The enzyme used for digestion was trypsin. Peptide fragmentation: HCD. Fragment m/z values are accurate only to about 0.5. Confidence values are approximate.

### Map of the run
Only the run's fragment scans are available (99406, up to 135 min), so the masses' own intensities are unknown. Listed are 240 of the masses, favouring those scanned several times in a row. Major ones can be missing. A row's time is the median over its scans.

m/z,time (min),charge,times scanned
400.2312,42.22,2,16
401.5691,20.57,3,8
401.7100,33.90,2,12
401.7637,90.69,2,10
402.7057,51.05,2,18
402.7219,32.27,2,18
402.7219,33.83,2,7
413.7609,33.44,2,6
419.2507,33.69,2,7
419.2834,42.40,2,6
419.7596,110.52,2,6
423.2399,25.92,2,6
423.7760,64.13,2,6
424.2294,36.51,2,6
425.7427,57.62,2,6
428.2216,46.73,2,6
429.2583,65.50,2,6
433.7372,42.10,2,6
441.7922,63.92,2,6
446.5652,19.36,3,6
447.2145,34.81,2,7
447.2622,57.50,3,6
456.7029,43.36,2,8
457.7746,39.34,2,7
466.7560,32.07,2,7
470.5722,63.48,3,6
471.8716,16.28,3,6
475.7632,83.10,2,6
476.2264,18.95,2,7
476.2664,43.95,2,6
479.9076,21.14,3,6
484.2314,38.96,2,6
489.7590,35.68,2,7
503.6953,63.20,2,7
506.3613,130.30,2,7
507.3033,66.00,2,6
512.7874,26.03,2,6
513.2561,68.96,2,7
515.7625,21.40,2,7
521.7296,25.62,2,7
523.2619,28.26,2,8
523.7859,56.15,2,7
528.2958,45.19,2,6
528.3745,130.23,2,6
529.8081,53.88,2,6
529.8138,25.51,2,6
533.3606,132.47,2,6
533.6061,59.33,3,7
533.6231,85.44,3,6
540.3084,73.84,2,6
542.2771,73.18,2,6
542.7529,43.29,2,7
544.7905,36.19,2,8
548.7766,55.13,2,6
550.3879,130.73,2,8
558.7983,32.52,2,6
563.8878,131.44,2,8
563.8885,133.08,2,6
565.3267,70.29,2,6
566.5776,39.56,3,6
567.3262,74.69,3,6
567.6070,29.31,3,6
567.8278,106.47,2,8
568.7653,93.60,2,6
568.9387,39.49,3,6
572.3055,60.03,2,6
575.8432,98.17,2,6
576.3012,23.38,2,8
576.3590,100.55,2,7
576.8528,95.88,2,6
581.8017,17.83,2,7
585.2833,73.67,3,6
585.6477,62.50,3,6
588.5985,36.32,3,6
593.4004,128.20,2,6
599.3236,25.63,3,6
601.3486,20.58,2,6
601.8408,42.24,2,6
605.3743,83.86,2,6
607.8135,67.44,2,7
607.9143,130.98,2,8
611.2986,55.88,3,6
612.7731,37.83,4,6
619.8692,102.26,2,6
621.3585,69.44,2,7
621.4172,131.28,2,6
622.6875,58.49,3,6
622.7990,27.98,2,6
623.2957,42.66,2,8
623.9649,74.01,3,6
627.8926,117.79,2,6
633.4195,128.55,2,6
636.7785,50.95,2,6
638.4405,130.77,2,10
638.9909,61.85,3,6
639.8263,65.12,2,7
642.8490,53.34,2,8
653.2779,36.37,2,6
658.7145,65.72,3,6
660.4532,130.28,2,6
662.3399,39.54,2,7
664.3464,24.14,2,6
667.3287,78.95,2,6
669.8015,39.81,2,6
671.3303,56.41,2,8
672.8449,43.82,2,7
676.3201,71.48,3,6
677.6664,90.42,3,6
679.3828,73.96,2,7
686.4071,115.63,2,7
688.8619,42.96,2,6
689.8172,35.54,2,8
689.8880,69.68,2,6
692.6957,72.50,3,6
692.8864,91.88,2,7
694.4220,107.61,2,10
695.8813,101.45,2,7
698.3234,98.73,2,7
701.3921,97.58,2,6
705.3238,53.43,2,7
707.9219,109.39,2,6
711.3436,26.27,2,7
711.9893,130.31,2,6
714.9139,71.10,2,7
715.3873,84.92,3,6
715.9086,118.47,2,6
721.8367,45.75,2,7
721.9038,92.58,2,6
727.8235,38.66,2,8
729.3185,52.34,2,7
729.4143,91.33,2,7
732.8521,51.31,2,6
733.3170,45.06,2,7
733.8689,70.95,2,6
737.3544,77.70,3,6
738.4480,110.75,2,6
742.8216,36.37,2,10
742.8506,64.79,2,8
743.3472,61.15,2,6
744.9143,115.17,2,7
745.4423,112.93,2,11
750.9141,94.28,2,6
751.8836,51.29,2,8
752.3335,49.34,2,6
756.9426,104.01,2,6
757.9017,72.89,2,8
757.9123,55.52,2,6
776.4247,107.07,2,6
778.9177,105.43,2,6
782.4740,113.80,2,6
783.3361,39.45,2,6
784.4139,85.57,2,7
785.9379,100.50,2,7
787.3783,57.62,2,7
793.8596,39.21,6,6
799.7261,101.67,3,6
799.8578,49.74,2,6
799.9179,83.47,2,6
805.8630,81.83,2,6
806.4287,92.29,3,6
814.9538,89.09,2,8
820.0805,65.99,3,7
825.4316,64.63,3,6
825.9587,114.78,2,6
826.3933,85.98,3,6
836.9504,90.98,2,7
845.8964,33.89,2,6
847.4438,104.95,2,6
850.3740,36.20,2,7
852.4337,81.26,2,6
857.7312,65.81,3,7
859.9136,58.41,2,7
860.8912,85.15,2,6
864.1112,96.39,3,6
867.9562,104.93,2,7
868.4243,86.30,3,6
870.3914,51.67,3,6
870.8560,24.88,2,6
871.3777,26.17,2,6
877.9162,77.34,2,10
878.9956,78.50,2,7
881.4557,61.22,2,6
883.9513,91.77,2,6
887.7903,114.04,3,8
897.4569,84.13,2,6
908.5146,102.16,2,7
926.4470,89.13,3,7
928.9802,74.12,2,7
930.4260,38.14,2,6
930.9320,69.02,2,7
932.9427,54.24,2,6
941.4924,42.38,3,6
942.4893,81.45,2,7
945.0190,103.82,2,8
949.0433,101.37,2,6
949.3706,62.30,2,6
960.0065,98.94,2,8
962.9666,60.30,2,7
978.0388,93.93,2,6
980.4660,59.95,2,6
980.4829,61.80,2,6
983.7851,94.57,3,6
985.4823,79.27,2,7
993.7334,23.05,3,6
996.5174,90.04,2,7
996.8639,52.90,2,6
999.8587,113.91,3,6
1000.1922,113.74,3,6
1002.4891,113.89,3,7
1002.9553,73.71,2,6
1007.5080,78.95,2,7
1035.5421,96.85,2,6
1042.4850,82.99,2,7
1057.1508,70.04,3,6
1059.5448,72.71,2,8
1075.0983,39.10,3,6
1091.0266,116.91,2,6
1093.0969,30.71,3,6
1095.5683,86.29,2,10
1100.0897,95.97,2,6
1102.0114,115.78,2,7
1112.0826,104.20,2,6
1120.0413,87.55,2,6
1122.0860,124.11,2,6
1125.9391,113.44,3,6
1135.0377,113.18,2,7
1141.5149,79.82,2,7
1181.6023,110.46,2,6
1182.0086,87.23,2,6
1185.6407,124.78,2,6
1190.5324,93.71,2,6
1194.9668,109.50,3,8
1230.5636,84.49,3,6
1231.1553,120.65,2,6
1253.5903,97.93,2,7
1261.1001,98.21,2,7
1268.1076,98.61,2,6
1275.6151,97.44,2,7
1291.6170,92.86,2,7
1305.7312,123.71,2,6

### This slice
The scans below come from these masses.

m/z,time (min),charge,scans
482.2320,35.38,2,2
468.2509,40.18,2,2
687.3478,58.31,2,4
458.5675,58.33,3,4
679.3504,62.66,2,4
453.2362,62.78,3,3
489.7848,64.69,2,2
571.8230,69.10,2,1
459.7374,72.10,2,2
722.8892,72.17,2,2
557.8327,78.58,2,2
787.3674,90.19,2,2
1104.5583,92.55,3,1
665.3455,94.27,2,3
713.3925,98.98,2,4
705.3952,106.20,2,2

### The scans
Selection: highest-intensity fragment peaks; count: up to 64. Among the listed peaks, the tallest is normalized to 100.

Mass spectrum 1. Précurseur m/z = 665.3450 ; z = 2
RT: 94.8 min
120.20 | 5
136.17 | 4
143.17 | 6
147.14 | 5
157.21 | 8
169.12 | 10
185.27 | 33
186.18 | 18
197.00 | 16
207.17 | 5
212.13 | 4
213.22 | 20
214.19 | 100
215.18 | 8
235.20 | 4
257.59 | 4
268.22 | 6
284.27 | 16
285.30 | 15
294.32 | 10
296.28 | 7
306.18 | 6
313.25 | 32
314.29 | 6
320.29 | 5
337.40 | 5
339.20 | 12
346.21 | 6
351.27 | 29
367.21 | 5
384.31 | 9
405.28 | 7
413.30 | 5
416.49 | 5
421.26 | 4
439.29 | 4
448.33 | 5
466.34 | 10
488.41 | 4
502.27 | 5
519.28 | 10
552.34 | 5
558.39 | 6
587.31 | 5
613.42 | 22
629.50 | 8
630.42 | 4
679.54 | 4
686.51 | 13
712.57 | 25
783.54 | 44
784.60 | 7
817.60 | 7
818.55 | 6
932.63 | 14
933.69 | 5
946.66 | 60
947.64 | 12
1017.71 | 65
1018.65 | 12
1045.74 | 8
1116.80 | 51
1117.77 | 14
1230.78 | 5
Best match: VNVAYAVFDGFK (prob. 99%)
Ion assignments:
147.14	y1+
294.32	y2+
351.27	y3+
466.34	y4+
613.42	y5+
712.57	y6+
783.54	y7+
946.66	y8+
1017.71	y9+
1116.80	y10+
1230.78	y11+
214.19	b2+
313.25	b3+
384.31	b4+
448.33	y4-H2O+
296.28	b3-NH3+
367.21	b4-NH3+
519.28	a5+
120.20	Imm-F
136.17	Imm-Y
784.60	y7+ M+1
947.64	y8+ M+1
1117.77	y10+ M+1

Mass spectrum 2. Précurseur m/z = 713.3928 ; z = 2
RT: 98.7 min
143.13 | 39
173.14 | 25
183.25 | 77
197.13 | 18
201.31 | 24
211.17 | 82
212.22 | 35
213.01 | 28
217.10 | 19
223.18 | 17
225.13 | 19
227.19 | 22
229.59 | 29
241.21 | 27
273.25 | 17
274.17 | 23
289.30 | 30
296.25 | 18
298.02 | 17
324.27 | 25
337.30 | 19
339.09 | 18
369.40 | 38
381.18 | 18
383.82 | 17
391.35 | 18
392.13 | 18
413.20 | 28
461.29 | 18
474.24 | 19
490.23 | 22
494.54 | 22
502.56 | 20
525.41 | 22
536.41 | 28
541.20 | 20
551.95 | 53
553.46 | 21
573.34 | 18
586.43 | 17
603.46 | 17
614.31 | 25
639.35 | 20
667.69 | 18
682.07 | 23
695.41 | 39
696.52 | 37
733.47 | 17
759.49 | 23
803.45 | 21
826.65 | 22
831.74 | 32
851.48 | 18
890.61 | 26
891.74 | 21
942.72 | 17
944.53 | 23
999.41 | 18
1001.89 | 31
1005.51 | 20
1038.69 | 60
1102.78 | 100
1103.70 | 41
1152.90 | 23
Best match: LPLPDLM[Oxidation]LIDGGR (prob. 90%)
Ion assignments:
289.30	y3+
890.61	y8+
1005.51	y9+
1102.78	y10+
551.95	y10++
211.17	b2+
324.27	b3+
536.41	b5+
759.49	y7-H2O+
183.25	a2+
296.25	a3+
1103.70	y10+ M+1

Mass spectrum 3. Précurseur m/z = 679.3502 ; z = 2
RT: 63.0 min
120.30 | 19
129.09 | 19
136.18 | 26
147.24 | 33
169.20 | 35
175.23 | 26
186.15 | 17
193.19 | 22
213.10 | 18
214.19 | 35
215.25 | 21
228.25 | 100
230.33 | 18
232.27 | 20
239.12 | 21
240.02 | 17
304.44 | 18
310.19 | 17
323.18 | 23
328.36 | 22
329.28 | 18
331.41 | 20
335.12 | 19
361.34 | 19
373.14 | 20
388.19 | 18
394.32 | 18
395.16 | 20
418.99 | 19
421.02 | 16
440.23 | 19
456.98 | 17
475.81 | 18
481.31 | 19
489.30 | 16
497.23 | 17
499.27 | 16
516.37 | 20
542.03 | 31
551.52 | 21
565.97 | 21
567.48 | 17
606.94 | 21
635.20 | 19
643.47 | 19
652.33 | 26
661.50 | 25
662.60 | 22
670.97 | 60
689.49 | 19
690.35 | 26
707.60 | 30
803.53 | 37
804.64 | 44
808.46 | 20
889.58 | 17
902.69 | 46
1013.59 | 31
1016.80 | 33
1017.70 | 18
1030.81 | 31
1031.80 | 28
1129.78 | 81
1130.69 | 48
Best match: GAVNPHDLLMYK (prob. 90%)
Ion assignments:
147.24	y1+
310.19	y2+
1016.80	y8+
1130.69	y9+
565.97	y9++
129.09	b2+
228.25	b3+
804.64	b8+
889.58	a9+
136.18	Imm-Y
1017.70	y8+ M+1

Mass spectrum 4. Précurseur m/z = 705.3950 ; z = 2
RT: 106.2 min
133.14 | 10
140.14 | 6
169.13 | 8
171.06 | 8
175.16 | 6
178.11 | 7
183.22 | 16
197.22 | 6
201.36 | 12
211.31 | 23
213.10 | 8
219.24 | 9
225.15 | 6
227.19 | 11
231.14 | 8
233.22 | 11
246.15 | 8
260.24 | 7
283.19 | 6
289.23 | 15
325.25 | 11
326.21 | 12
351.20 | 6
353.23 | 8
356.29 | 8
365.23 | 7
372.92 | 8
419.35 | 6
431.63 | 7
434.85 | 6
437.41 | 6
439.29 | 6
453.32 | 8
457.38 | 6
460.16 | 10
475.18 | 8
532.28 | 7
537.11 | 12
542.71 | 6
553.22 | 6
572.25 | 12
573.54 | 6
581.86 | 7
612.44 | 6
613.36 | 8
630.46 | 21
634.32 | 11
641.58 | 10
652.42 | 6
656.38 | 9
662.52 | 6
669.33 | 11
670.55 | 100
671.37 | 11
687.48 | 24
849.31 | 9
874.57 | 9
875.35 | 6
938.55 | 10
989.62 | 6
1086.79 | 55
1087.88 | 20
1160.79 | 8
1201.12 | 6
Against scan 2, this peptide measures about 16.00 Da lighter. Shared peaks include scan 2's b2+ and y3+. Moved by the same mass: scan 2's y8+ to 874.57, y9+ to 989.62, y10+ to 1086.79.
Best match: LPLPDLMLIDGGR (prob. 99%)
Ion assignments:
175.16	y1+
289.23	y3+
630.46	y6+
874.57	y8+
989.62	y9+
1086.79	y10+
211.31	b2+
612.44	y6-H2O+
613.36	y6-NH3+
1160.79	b11-H2O+
183.22	a2+
1087.88	y10+ M+1

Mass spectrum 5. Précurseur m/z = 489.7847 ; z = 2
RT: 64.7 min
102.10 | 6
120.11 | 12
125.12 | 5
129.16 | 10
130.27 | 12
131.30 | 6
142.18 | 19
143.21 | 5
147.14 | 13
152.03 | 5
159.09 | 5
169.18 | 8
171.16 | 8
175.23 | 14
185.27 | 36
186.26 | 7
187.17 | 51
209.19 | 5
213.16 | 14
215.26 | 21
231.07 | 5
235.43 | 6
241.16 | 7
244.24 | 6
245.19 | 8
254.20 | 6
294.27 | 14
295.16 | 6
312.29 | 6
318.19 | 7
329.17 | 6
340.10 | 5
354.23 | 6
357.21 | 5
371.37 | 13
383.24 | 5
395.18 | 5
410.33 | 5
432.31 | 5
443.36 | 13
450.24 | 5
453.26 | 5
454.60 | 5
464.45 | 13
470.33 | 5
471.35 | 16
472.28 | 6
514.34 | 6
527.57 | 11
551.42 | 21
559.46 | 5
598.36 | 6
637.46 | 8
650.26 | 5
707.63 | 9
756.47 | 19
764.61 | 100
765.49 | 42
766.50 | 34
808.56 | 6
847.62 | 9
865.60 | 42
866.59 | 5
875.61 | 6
Best match: LTGGVSGLFK (prob. 99%)
Ion assignments:
147.14	y1+
294.27	y2+
464.45	y4+
551.42	y5+
707.63	y7+
764.61	y8+
865.60	y9+
215.26	b2+
129.16	y1-H2O+
130.27	y1-NH3+
847.62	y9-H2O+
254.20	b3-H2O+
410.33	b5-H2O+
187.17	a2+
244.24	a3+
120.11	Imm-F
765.49	y8+ M+1
866.59	y9+ M+1

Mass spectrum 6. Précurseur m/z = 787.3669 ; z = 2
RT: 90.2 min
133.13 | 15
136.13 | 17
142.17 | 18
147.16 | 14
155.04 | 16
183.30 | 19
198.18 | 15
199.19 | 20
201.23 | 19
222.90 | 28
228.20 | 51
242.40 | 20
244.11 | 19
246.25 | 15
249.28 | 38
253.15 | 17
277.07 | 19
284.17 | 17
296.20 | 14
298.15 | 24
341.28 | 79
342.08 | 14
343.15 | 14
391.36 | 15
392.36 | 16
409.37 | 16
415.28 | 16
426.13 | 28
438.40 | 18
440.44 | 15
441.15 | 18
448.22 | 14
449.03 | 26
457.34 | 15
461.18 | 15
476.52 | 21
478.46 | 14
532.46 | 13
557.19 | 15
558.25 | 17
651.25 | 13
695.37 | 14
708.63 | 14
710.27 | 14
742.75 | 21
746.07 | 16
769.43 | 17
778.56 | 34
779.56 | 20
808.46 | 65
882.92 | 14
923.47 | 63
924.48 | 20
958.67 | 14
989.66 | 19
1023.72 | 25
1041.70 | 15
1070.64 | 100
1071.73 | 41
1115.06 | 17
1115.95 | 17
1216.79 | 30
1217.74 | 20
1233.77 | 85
Best match: GGILYFDGQFDDAR (prob. 99%)
Ion assignments:
246.25	y2+
808.46	y7+
923.47	y8+
1070.64	y9+
1233.77	y10+
228.20	b3+
341.28	b4+
778.56	prec-H2O++
136.13	Imm-Y
924.48	y8+ M+1
1071.73	y9+ M+1

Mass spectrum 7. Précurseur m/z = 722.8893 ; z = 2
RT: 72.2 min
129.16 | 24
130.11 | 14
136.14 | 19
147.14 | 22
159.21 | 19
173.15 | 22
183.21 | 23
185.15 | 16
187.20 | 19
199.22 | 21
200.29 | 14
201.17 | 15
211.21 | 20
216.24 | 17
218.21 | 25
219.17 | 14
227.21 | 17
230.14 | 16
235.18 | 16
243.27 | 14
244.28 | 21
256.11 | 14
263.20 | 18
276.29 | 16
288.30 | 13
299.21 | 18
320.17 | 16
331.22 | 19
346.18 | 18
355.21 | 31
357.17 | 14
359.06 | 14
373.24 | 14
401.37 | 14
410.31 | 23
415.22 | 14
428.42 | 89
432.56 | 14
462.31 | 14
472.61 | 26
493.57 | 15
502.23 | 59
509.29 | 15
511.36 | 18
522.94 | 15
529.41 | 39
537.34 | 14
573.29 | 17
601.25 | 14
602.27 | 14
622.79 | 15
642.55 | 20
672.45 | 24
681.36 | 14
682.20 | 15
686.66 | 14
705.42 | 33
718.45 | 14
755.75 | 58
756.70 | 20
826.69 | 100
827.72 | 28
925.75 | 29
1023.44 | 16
Best match: EAGDM[Oxidation]VALLTPIAK (prob. 99%)
Ion assignments:
147.14	y1+
218.21	y2+
331.22	y3+
428.42	y4+
529.41	y5+
642.55	y6+
755.75	y7+
826.69	y8+
925.75	y9+
201.17	b2+
373.24	b4+
183.21	b2-H2O+
355.21	b4-H2O+
502.23	b5-H2O+
601.25	b6-H2O+
672.45	b7-H2O+
173.15	a2+
230.14	a3+
756.70	y7+ M+1
827.72	y8+ M+1

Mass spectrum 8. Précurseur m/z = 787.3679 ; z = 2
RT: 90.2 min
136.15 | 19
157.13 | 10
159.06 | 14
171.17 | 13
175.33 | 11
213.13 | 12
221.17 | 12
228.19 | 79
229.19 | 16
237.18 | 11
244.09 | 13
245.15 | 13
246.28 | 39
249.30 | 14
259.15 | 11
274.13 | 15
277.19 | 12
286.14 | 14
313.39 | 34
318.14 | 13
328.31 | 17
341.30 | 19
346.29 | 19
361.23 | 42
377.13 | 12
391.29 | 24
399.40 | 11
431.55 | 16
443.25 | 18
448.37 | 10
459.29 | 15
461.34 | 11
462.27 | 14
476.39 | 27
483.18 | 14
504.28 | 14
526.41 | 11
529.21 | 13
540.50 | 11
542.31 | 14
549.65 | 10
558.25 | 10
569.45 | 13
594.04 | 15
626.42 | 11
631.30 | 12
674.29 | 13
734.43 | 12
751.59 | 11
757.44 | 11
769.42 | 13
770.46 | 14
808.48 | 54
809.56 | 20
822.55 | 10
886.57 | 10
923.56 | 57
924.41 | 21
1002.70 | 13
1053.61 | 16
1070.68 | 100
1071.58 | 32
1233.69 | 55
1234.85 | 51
Same precursor as scan 6 and at about the same time. Shared peaks include scan 6's b3+, b4+, y2+, y7+, y8+, y9+ and y10+.
Best match: GGILYFDGQFDDAR (prob. 99%)
Ion assignments:
175.33	y1+
246.28	y2+
361.23	y3+
751.59	y6+
808.48	y7+
923.56	y8+
462.27	y8++
1070.68	y9+
1233.69	y10+
228.19	b3+
341.30	b4+
504.28	b5+
157.13	y1-H2O+
459.29	y4-NH3+
734.43	y6-NH3+
1053.61	y9-NH3+
313.39	a4+
476.39	y4+ or a5+
136.15	Imm-Y
809.56	y7+ M+1
924.41	y8+ M+1
1071.58	y9+ M+1
1234.85	y10+ M+1

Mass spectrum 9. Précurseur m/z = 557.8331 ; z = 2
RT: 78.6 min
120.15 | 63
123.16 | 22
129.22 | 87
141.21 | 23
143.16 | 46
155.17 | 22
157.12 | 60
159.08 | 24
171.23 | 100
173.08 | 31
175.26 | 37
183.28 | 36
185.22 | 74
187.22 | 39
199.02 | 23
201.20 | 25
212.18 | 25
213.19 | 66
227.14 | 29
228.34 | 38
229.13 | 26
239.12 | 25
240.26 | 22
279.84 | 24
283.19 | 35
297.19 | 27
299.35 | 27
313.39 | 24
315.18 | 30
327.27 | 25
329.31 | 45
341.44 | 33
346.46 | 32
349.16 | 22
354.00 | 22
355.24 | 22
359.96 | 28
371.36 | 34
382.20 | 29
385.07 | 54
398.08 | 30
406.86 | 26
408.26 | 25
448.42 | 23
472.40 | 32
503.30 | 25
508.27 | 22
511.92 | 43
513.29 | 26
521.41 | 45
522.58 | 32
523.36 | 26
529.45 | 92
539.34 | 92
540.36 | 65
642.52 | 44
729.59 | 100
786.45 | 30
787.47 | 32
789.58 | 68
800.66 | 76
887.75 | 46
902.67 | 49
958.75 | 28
Best match: GVASASLGALLR (prob. 99%)
Ion assignments:
175.26	y1+
472.40	y4+
529.45	y5+
642.52	y6+
729.59	y7+
800.66	y8+
887.75	y9+
958.75	y10+
157.12	b2+
228.34	b3+
315.18	b4+
297.19	b4-H2O+
129.22	a2+

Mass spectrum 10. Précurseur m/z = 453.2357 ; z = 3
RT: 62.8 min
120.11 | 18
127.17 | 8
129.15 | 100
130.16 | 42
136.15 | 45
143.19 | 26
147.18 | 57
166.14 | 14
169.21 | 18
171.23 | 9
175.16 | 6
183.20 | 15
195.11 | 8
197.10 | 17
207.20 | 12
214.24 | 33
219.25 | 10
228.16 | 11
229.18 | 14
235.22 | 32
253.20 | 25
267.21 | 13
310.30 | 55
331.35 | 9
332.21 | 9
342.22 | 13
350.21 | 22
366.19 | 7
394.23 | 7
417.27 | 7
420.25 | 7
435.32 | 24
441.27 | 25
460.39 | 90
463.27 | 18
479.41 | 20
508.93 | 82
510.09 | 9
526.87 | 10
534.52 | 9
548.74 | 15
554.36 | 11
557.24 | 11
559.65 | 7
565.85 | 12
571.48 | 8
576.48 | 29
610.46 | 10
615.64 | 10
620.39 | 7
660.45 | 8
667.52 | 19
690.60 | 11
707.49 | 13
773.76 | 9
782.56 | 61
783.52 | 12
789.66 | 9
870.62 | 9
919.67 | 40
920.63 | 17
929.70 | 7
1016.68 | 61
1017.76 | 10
Same neutral mass as scan 3, in a different charge state and at about the same time. The peaks in common include scan 3's b2+, b3+, y1+, y2+, y8+ and y9++.
Best match: GAVNPHDLLMYK (prob. 99%)
Ion assignments:
147.18	y1+
310.30	y2+
441.27	y3+
554.36	y4+
667.52	y5+
782.56	y6+
919.67	y7+
460.39	y7++
1016.68	y8+
508.93	y8++
565.85	y9++
615.64	y10++
129.15	b2+
228.16	b3+
342.22	b4+
576.48	b6+
136.15	Imm-Y
783.52	y6+ M+1
920.63	y7+ M+1
1017.76	y8+ M+1

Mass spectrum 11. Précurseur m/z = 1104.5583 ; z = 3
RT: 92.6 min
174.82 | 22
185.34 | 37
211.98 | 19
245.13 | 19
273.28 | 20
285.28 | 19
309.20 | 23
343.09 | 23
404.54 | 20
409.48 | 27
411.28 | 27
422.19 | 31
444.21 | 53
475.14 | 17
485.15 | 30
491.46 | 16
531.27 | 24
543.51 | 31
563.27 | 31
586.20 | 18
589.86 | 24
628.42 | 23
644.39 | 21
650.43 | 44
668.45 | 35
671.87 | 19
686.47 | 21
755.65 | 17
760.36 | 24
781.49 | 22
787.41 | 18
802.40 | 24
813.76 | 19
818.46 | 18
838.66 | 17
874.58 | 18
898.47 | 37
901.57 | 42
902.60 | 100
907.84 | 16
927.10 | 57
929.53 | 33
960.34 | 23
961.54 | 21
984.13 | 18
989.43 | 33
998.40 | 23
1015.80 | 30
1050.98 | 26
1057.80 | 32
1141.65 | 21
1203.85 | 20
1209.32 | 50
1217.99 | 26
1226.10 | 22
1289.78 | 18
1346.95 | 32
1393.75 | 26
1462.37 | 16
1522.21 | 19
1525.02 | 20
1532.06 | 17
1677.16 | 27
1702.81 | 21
Best match: unknown

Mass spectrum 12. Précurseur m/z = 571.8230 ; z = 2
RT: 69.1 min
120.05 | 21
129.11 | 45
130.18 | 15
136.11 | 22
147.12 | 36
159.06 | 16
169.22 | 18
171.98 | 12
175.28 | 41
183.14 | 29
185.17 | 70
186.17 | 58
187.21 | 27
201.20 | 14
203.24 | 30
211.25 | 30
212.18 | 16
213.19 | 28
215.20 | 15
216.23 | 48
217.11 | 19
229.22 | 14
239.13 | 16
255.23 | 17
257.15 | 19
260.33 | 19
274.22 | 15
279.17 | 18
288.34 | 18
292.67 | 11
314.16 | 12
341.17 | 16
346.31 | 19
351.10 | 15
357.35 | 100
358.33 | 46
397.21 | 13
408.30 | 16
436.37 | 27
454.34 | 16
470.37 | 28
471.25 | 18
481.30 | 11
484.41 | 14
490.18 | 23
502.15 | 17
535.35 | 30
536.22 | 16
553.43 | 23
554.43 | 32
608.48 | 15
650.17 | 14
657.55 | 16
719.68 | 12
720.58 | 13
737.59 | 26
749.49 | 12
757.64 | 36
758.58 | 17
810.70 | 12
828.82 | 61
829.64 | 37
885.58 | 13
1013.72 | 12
Best match: GAGQATWLPIK selected as M+1 (prob. 99%)
Ion assignments:
147.12	y1+
260.33	y2+
357.35	y3+
470.37	y4+
757.64	y6+
1013.72	y9+
129.11	b2+
314.16	b4+
159.06	Imm-W
758.58	y6+ M+1

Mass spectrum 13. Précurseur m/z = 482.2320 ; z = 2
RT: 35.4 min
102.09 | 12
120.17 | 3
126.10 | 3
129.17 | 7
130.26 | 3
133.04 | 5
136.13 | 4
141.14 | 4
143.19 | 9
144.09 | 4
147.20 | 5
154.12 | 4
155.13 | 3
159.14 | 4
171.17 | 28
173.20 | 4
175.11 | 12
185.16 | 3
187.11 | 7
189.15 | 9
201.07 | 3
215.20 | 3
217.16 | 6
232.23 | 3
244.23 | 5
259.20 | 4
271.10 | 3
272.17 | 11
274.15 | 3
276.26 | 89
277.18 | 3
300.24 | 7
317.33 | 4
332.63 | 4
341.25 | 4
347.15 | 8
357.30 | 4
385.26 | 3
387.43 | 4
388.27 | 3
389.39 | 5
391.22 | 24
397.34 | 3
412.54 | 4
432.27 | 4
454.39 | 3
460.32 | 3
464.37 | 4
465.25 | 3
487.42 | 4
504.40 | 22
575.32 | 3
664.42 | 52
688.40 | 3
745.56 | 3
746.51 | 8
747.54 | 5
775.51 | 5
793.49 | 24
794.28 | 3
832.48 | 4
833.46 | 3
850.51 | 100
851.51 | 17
Best match: LGEC[Carbamidomethyl]LDTR (prob. 99%)
Ion assignments:
175.11	y1+
276.26	y2+
391.22	y3+
504.40	y4+
664.42	y5+
793.49	y6+
850.51	y7+
171.17	b2+
300.24	b3+
460.32	b4+
688.40	b6+
259.20	y2-NH3+
487.42	y4-NH3+
775.51	y6-H2O+
832.48	y7-H2O+
143.19	a2+
272.17	a3+
432.27	a4+
851.51	y7+ M+1

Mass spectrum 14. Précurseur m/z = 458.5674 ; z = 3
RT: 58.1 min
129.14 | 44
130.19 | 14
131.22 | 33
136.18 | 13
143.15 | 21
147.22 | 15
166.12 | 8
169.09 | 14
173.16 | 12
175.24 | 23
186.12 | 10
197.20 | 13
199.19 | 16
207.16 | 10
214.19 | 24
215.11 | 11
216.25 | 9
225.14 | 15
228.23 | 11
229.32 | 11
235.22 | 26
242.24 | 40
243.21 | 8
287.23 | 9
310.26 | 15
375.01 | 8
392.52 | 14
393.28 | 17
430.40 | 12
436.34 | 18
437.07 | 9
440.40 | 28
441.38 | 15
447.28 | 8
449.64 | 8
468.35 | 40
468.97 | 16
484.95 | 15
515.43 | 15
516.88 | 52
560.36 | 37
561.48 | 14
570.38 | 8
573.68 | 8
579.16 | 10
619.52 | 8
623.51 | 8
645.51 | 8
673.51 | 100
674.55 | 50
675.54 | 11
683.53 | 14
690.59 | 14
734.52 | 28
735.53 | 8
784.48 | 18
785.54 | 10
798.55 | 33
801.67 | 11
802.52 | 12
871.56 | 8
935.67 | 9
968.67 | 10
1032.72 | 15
Relative to scan 3, the neutral mass is about 15.99 Da heavier. The peaks in common include that scan's b2+, b3+, y1+ and y2+. Moved by the same mass: that scan's y8+ to 1032.72.
Best match: GAVNPHDLLM[Oxidation]YK (prob. 99%)
Ion assignments:
147.22	y1+
310.26	y2+
229.32	y3++
570.38	y4+
683.53	y5+
798.55	y6+
935.67	y7+
468.35	y7++
1032.72	y8+
516.88	y8++
623.51	y10++
129.14	b2+
228.23	b3+
136.18	Imm-Y

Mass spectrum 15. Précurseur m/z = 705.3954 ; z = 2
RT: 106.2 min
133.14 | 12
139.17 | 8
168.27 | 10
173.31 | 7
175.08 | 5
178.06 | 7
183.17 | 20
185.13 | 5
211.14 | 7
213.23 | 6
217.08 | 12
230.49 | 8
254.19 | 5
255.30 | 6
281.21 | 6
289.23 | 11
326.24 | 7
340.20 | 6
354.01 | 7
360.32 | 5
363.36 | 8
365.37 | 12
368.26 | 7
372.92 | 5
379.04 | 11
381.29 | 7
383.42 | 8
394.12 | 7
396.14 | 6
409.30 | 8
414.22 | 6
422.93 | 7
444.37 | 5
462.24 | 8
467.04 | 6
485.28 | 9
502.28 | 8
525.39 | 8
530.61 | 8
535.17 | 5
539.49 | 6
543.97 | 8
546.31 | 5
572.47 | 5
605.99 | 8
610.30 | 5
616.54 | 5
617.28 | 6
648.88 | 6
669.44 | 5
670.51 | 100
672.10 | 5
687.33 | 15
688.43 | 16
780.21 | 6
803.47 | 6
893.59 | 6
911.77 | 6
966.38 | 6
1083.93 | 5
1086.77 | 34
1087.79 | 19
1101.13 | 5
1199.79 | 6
Same precursor as scan 4 and at about the same time. The peaks in common include scan 4's b2+, y1+, y3+ and y10+.
Best match: LPLPDLMLIDGGR (prob. 99%)
Ion assignments:
175.08	y1+
289.23	y3+
381.29	y7++
1086.77	y10+
543.97	y10++
1199.79	y11+
648.88	y12++
211.14	b2+
893.59	b8+
183.17	a2+
1087.79	y10+ M+1

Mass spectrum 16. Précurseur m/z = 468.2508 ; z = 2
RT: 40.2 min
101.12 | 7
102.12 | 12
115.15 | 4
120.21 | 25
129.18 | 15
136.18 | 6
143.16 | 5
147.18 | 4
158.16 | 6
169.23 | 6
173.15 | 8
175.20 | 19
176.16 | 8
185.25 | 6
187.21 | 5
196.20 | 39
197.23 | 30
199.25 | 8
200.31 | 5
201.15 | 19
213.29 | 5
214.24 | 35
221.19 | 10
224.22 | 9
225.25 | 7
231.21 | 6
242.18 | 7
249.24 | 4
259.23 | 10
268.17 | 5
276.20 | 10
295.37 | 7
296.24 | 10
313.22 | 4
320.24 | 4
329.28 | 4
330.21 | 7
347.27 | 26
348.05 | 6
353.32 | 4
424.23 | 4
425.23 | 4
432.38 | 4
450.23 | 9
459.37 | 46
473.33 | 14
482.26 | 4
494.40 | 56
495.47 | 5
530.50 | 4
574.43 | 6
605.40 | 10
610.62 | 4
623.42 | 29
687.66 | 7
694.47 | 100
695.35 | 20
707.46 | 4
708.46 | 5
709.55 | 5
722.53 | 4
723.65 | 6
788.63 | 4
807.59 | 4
Best match: QIAEFATR (prob. 99%)
Ion assignments:
175.20	y1+
276.20	y2+
347.27	y3+
494.40	y4+
623.42	y5+
694.47	y6+
807.59	y7+
242.18	b2+
313.22	b3+
158.16	y1-NH3+
259.23	y2-NH3+
329.28	y3-H2O+
330.21	y3-NH3+
605.40	y5-H2O+
224.22	b2-H2O+
296.24	b3-NH3+
424.23	b4-H2O+
425.23	b4-NH3+
101.12	a1+
214.24	a2+
459.37	prec-H2O++
120.21	Imm-F
495.47	y4+ M+1
695.35	y6+ M+1

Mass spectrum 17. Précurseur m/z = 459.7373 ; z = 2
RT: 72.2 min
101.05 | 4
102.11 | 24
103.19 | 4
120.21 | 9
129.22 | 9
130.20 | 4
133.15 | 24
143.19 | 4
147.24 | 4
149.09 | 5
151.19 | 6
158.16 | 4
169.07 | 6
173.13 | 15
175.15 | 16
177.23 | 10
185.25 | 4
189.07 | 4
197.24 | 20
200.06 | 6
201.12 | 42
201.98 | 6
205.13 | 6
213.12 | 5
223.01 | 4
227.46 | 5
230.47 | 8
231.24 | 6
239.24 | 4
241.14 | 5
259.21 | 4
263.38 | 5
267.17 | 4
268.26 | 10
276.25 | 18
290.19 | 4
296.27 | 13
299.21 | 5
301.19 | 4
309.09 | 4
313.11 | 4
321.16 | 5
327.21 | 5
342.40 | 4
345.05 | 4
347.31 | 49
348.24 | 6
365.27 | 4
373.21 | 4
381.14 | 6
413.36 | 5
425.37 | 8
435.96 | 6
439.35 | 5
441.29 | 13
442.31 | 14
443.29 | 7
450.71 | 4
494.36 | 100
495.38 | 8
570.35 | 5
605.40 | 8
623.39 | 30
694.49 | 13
Against scan 16, the neutral mass is about 17.03 Da lighter. Recurring here: that scan's y1+, y2+, y3+, y4+, y5+ and y6+. Moved by the same mass: that scan's b3+ to 296.27.
Best match: [Gln->pyro-Glu]-QIAEFATR (prob. 99%)
Ion assignments:
175.15	y1+
276.25	y2+
347.31	y3+
494.36	y4+
623.39	y5+
694.49	y6+
296.27	b3+
425.37	b4+
158.16	y1-NH3+
259.21	y2-NH3+
605.40	y5-H2O+
197.24	a2+
268.26	a3+
120.21	Imm-F
495.38	y4+ M+1

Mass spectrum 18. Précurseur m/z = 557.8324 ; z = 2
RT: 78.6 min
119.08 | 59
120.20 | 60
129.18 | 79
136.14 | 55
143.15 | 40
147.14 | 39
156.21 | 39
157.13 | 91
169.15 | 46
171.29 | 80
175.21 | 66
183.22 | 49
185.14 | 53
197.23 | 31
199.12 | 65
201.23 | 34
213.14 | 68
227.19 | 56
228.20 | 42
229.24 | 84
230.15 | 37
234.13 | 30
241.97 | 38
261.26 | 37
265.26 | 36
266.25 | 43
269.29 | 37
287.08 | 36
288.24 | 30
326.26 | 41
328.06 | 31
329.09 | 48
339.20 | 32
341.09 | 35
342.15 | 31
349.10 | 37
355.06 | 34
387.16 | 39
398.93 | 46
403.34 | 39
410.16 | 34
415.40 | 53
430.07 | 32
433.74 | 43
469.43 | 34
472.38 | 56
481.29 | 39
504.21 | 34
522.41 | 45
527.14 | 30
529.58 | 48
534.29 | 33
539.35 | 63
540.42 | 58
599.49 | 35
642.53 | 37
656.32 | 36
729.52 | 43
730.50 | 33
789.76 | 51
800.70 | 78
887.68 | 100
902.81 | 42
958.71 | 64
The same precursor as scan 9 and at about the same time. Shared peaks include that scan's b2+, y1+, y4+, y6+, y7+, y8+, y9+ and y10+.
Best match: GVASASLGALLR (prob. 99%)
Ion assignments:
175.21	y1+
472.38	y4+
642.53	y6+
729.52	y7+
800.70	y8+
887.68	y9+
958.71	y10+
157.13	b2+
129.18	a2+
529.58	y5+ or y11++

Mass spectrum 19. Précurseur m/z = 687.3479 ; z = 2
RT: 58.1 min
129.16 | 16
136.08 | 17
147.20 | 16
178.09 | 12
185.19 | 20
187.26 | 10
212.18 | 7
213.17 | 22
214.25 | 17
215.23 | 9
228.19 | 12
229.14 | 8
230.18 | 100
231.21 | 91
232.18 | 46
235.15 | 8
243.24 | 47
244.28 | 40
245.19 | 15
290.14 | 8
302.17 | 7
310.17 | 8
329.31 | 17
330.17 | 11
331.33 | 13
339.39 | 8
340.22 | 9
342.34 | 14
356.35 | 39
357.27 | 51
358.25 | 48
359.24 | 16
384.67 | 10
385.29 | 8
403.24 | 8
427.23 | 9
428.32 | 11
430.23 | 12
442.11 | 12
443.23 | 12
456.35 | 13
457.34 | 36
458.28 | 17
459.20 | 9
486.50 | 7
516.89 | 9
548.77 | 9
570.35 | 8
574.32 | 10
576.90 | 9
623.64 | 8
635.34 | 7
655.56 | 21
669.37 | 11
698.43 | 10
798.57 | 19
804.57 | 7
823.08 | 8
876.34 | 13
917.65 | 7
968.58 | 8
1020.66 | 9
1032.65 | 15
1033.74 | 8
The same neutral mass as scan 14, at another charge and at about the same time. Shared peaks include scan 14's b3+, y1+, y2+, y4+, y6+, y8+, y8++ and y10++.
Best match: GAVNPHDLLM[Oxidation]YK (prob. 90%)
Ion assignments:
147.20	y1+
310.17	y2+
457.34	y3+
570.35	y4+
798.57	y6+
1032.65	y8+
516.89	y8++
623.64	y10++
129.16	b2+
228.19	b3+
342.34	b4+
804.57	b8+
136.08	Imm-Y
1033.74	y8+ M+1

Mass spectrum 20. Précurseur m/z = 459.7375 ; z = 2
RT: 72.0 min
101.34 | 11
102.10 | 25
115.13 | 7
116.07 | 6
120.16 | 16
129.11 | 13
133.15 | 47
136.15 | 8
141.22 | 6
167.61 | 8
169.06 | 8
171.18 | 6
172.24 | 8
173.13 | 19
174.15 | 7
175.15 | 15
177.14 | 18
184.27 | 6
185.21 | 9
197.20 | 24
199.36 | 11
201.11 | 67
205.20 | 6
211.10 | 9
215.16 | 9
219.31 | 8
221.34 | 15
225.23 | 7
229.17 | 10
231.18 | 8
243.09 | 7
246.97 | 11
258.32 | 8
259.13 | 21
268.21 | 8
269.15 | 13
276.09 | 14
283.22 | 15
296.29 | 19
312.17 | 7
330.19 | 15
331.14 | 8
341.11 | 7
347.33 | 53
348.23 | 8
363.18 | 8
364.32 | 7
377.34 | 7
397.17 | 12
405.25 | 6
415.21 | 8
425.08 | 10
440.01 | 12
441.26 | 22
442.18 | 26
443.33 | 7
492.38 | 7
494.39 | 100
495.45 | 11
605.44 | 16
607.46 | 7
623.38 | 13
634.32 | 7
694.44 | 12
Same precursor as scan 17 and at about the same time. Shared peaks include scan 17's b3+, y1+, y3+, y4+, y5+ and y6+.
Best match: [Gln->pyro-Glu]-QIAEFATR (prob. 99%)
Ion assignments:
175.15	y1+
347.33	y3+
494.39	y4+
623.38	y5+
312.17	y5++
694.44	y6+
225.23	b2+
296.29	b3+
197.20	a2+
268.21	a3+
120.16	Imm-F
495.45	y4+ M+1

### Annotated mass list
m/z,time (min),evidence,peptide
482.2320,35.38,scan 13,LGEC[Carbamidomethyl]LDTR
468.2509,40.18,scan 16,QIAEFATR
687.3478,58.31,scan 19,GAVNPHDLLM[Oxidation]YK
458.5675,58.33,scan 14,GAVNPHDLLM[Oxidation]YK
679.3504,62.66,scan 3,GAVNPHDLLMYK
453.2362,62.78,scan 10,GAVNPHDLLMYK
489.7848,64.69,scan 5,LTGGVSGLFK
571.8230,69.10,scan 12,GAGQATWLPIK selected as M+1
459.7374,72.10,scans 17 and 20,[Gln->pyro-Glu]-QIAEFATR
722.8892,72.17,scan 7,EAGDM[Oxidation]VALLTPIAK
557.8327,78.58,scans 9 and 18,GVASASLGALLR
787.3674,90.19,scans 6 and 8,GGILYFDGQFDDAR
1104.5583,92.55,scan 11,no label
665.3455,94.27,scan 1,VNVAYAVFDGFK
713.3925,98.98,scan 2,LPLPDLM[Oxidation]LIDGGR
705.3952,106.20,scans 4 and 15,LPLPDLMLIDGGR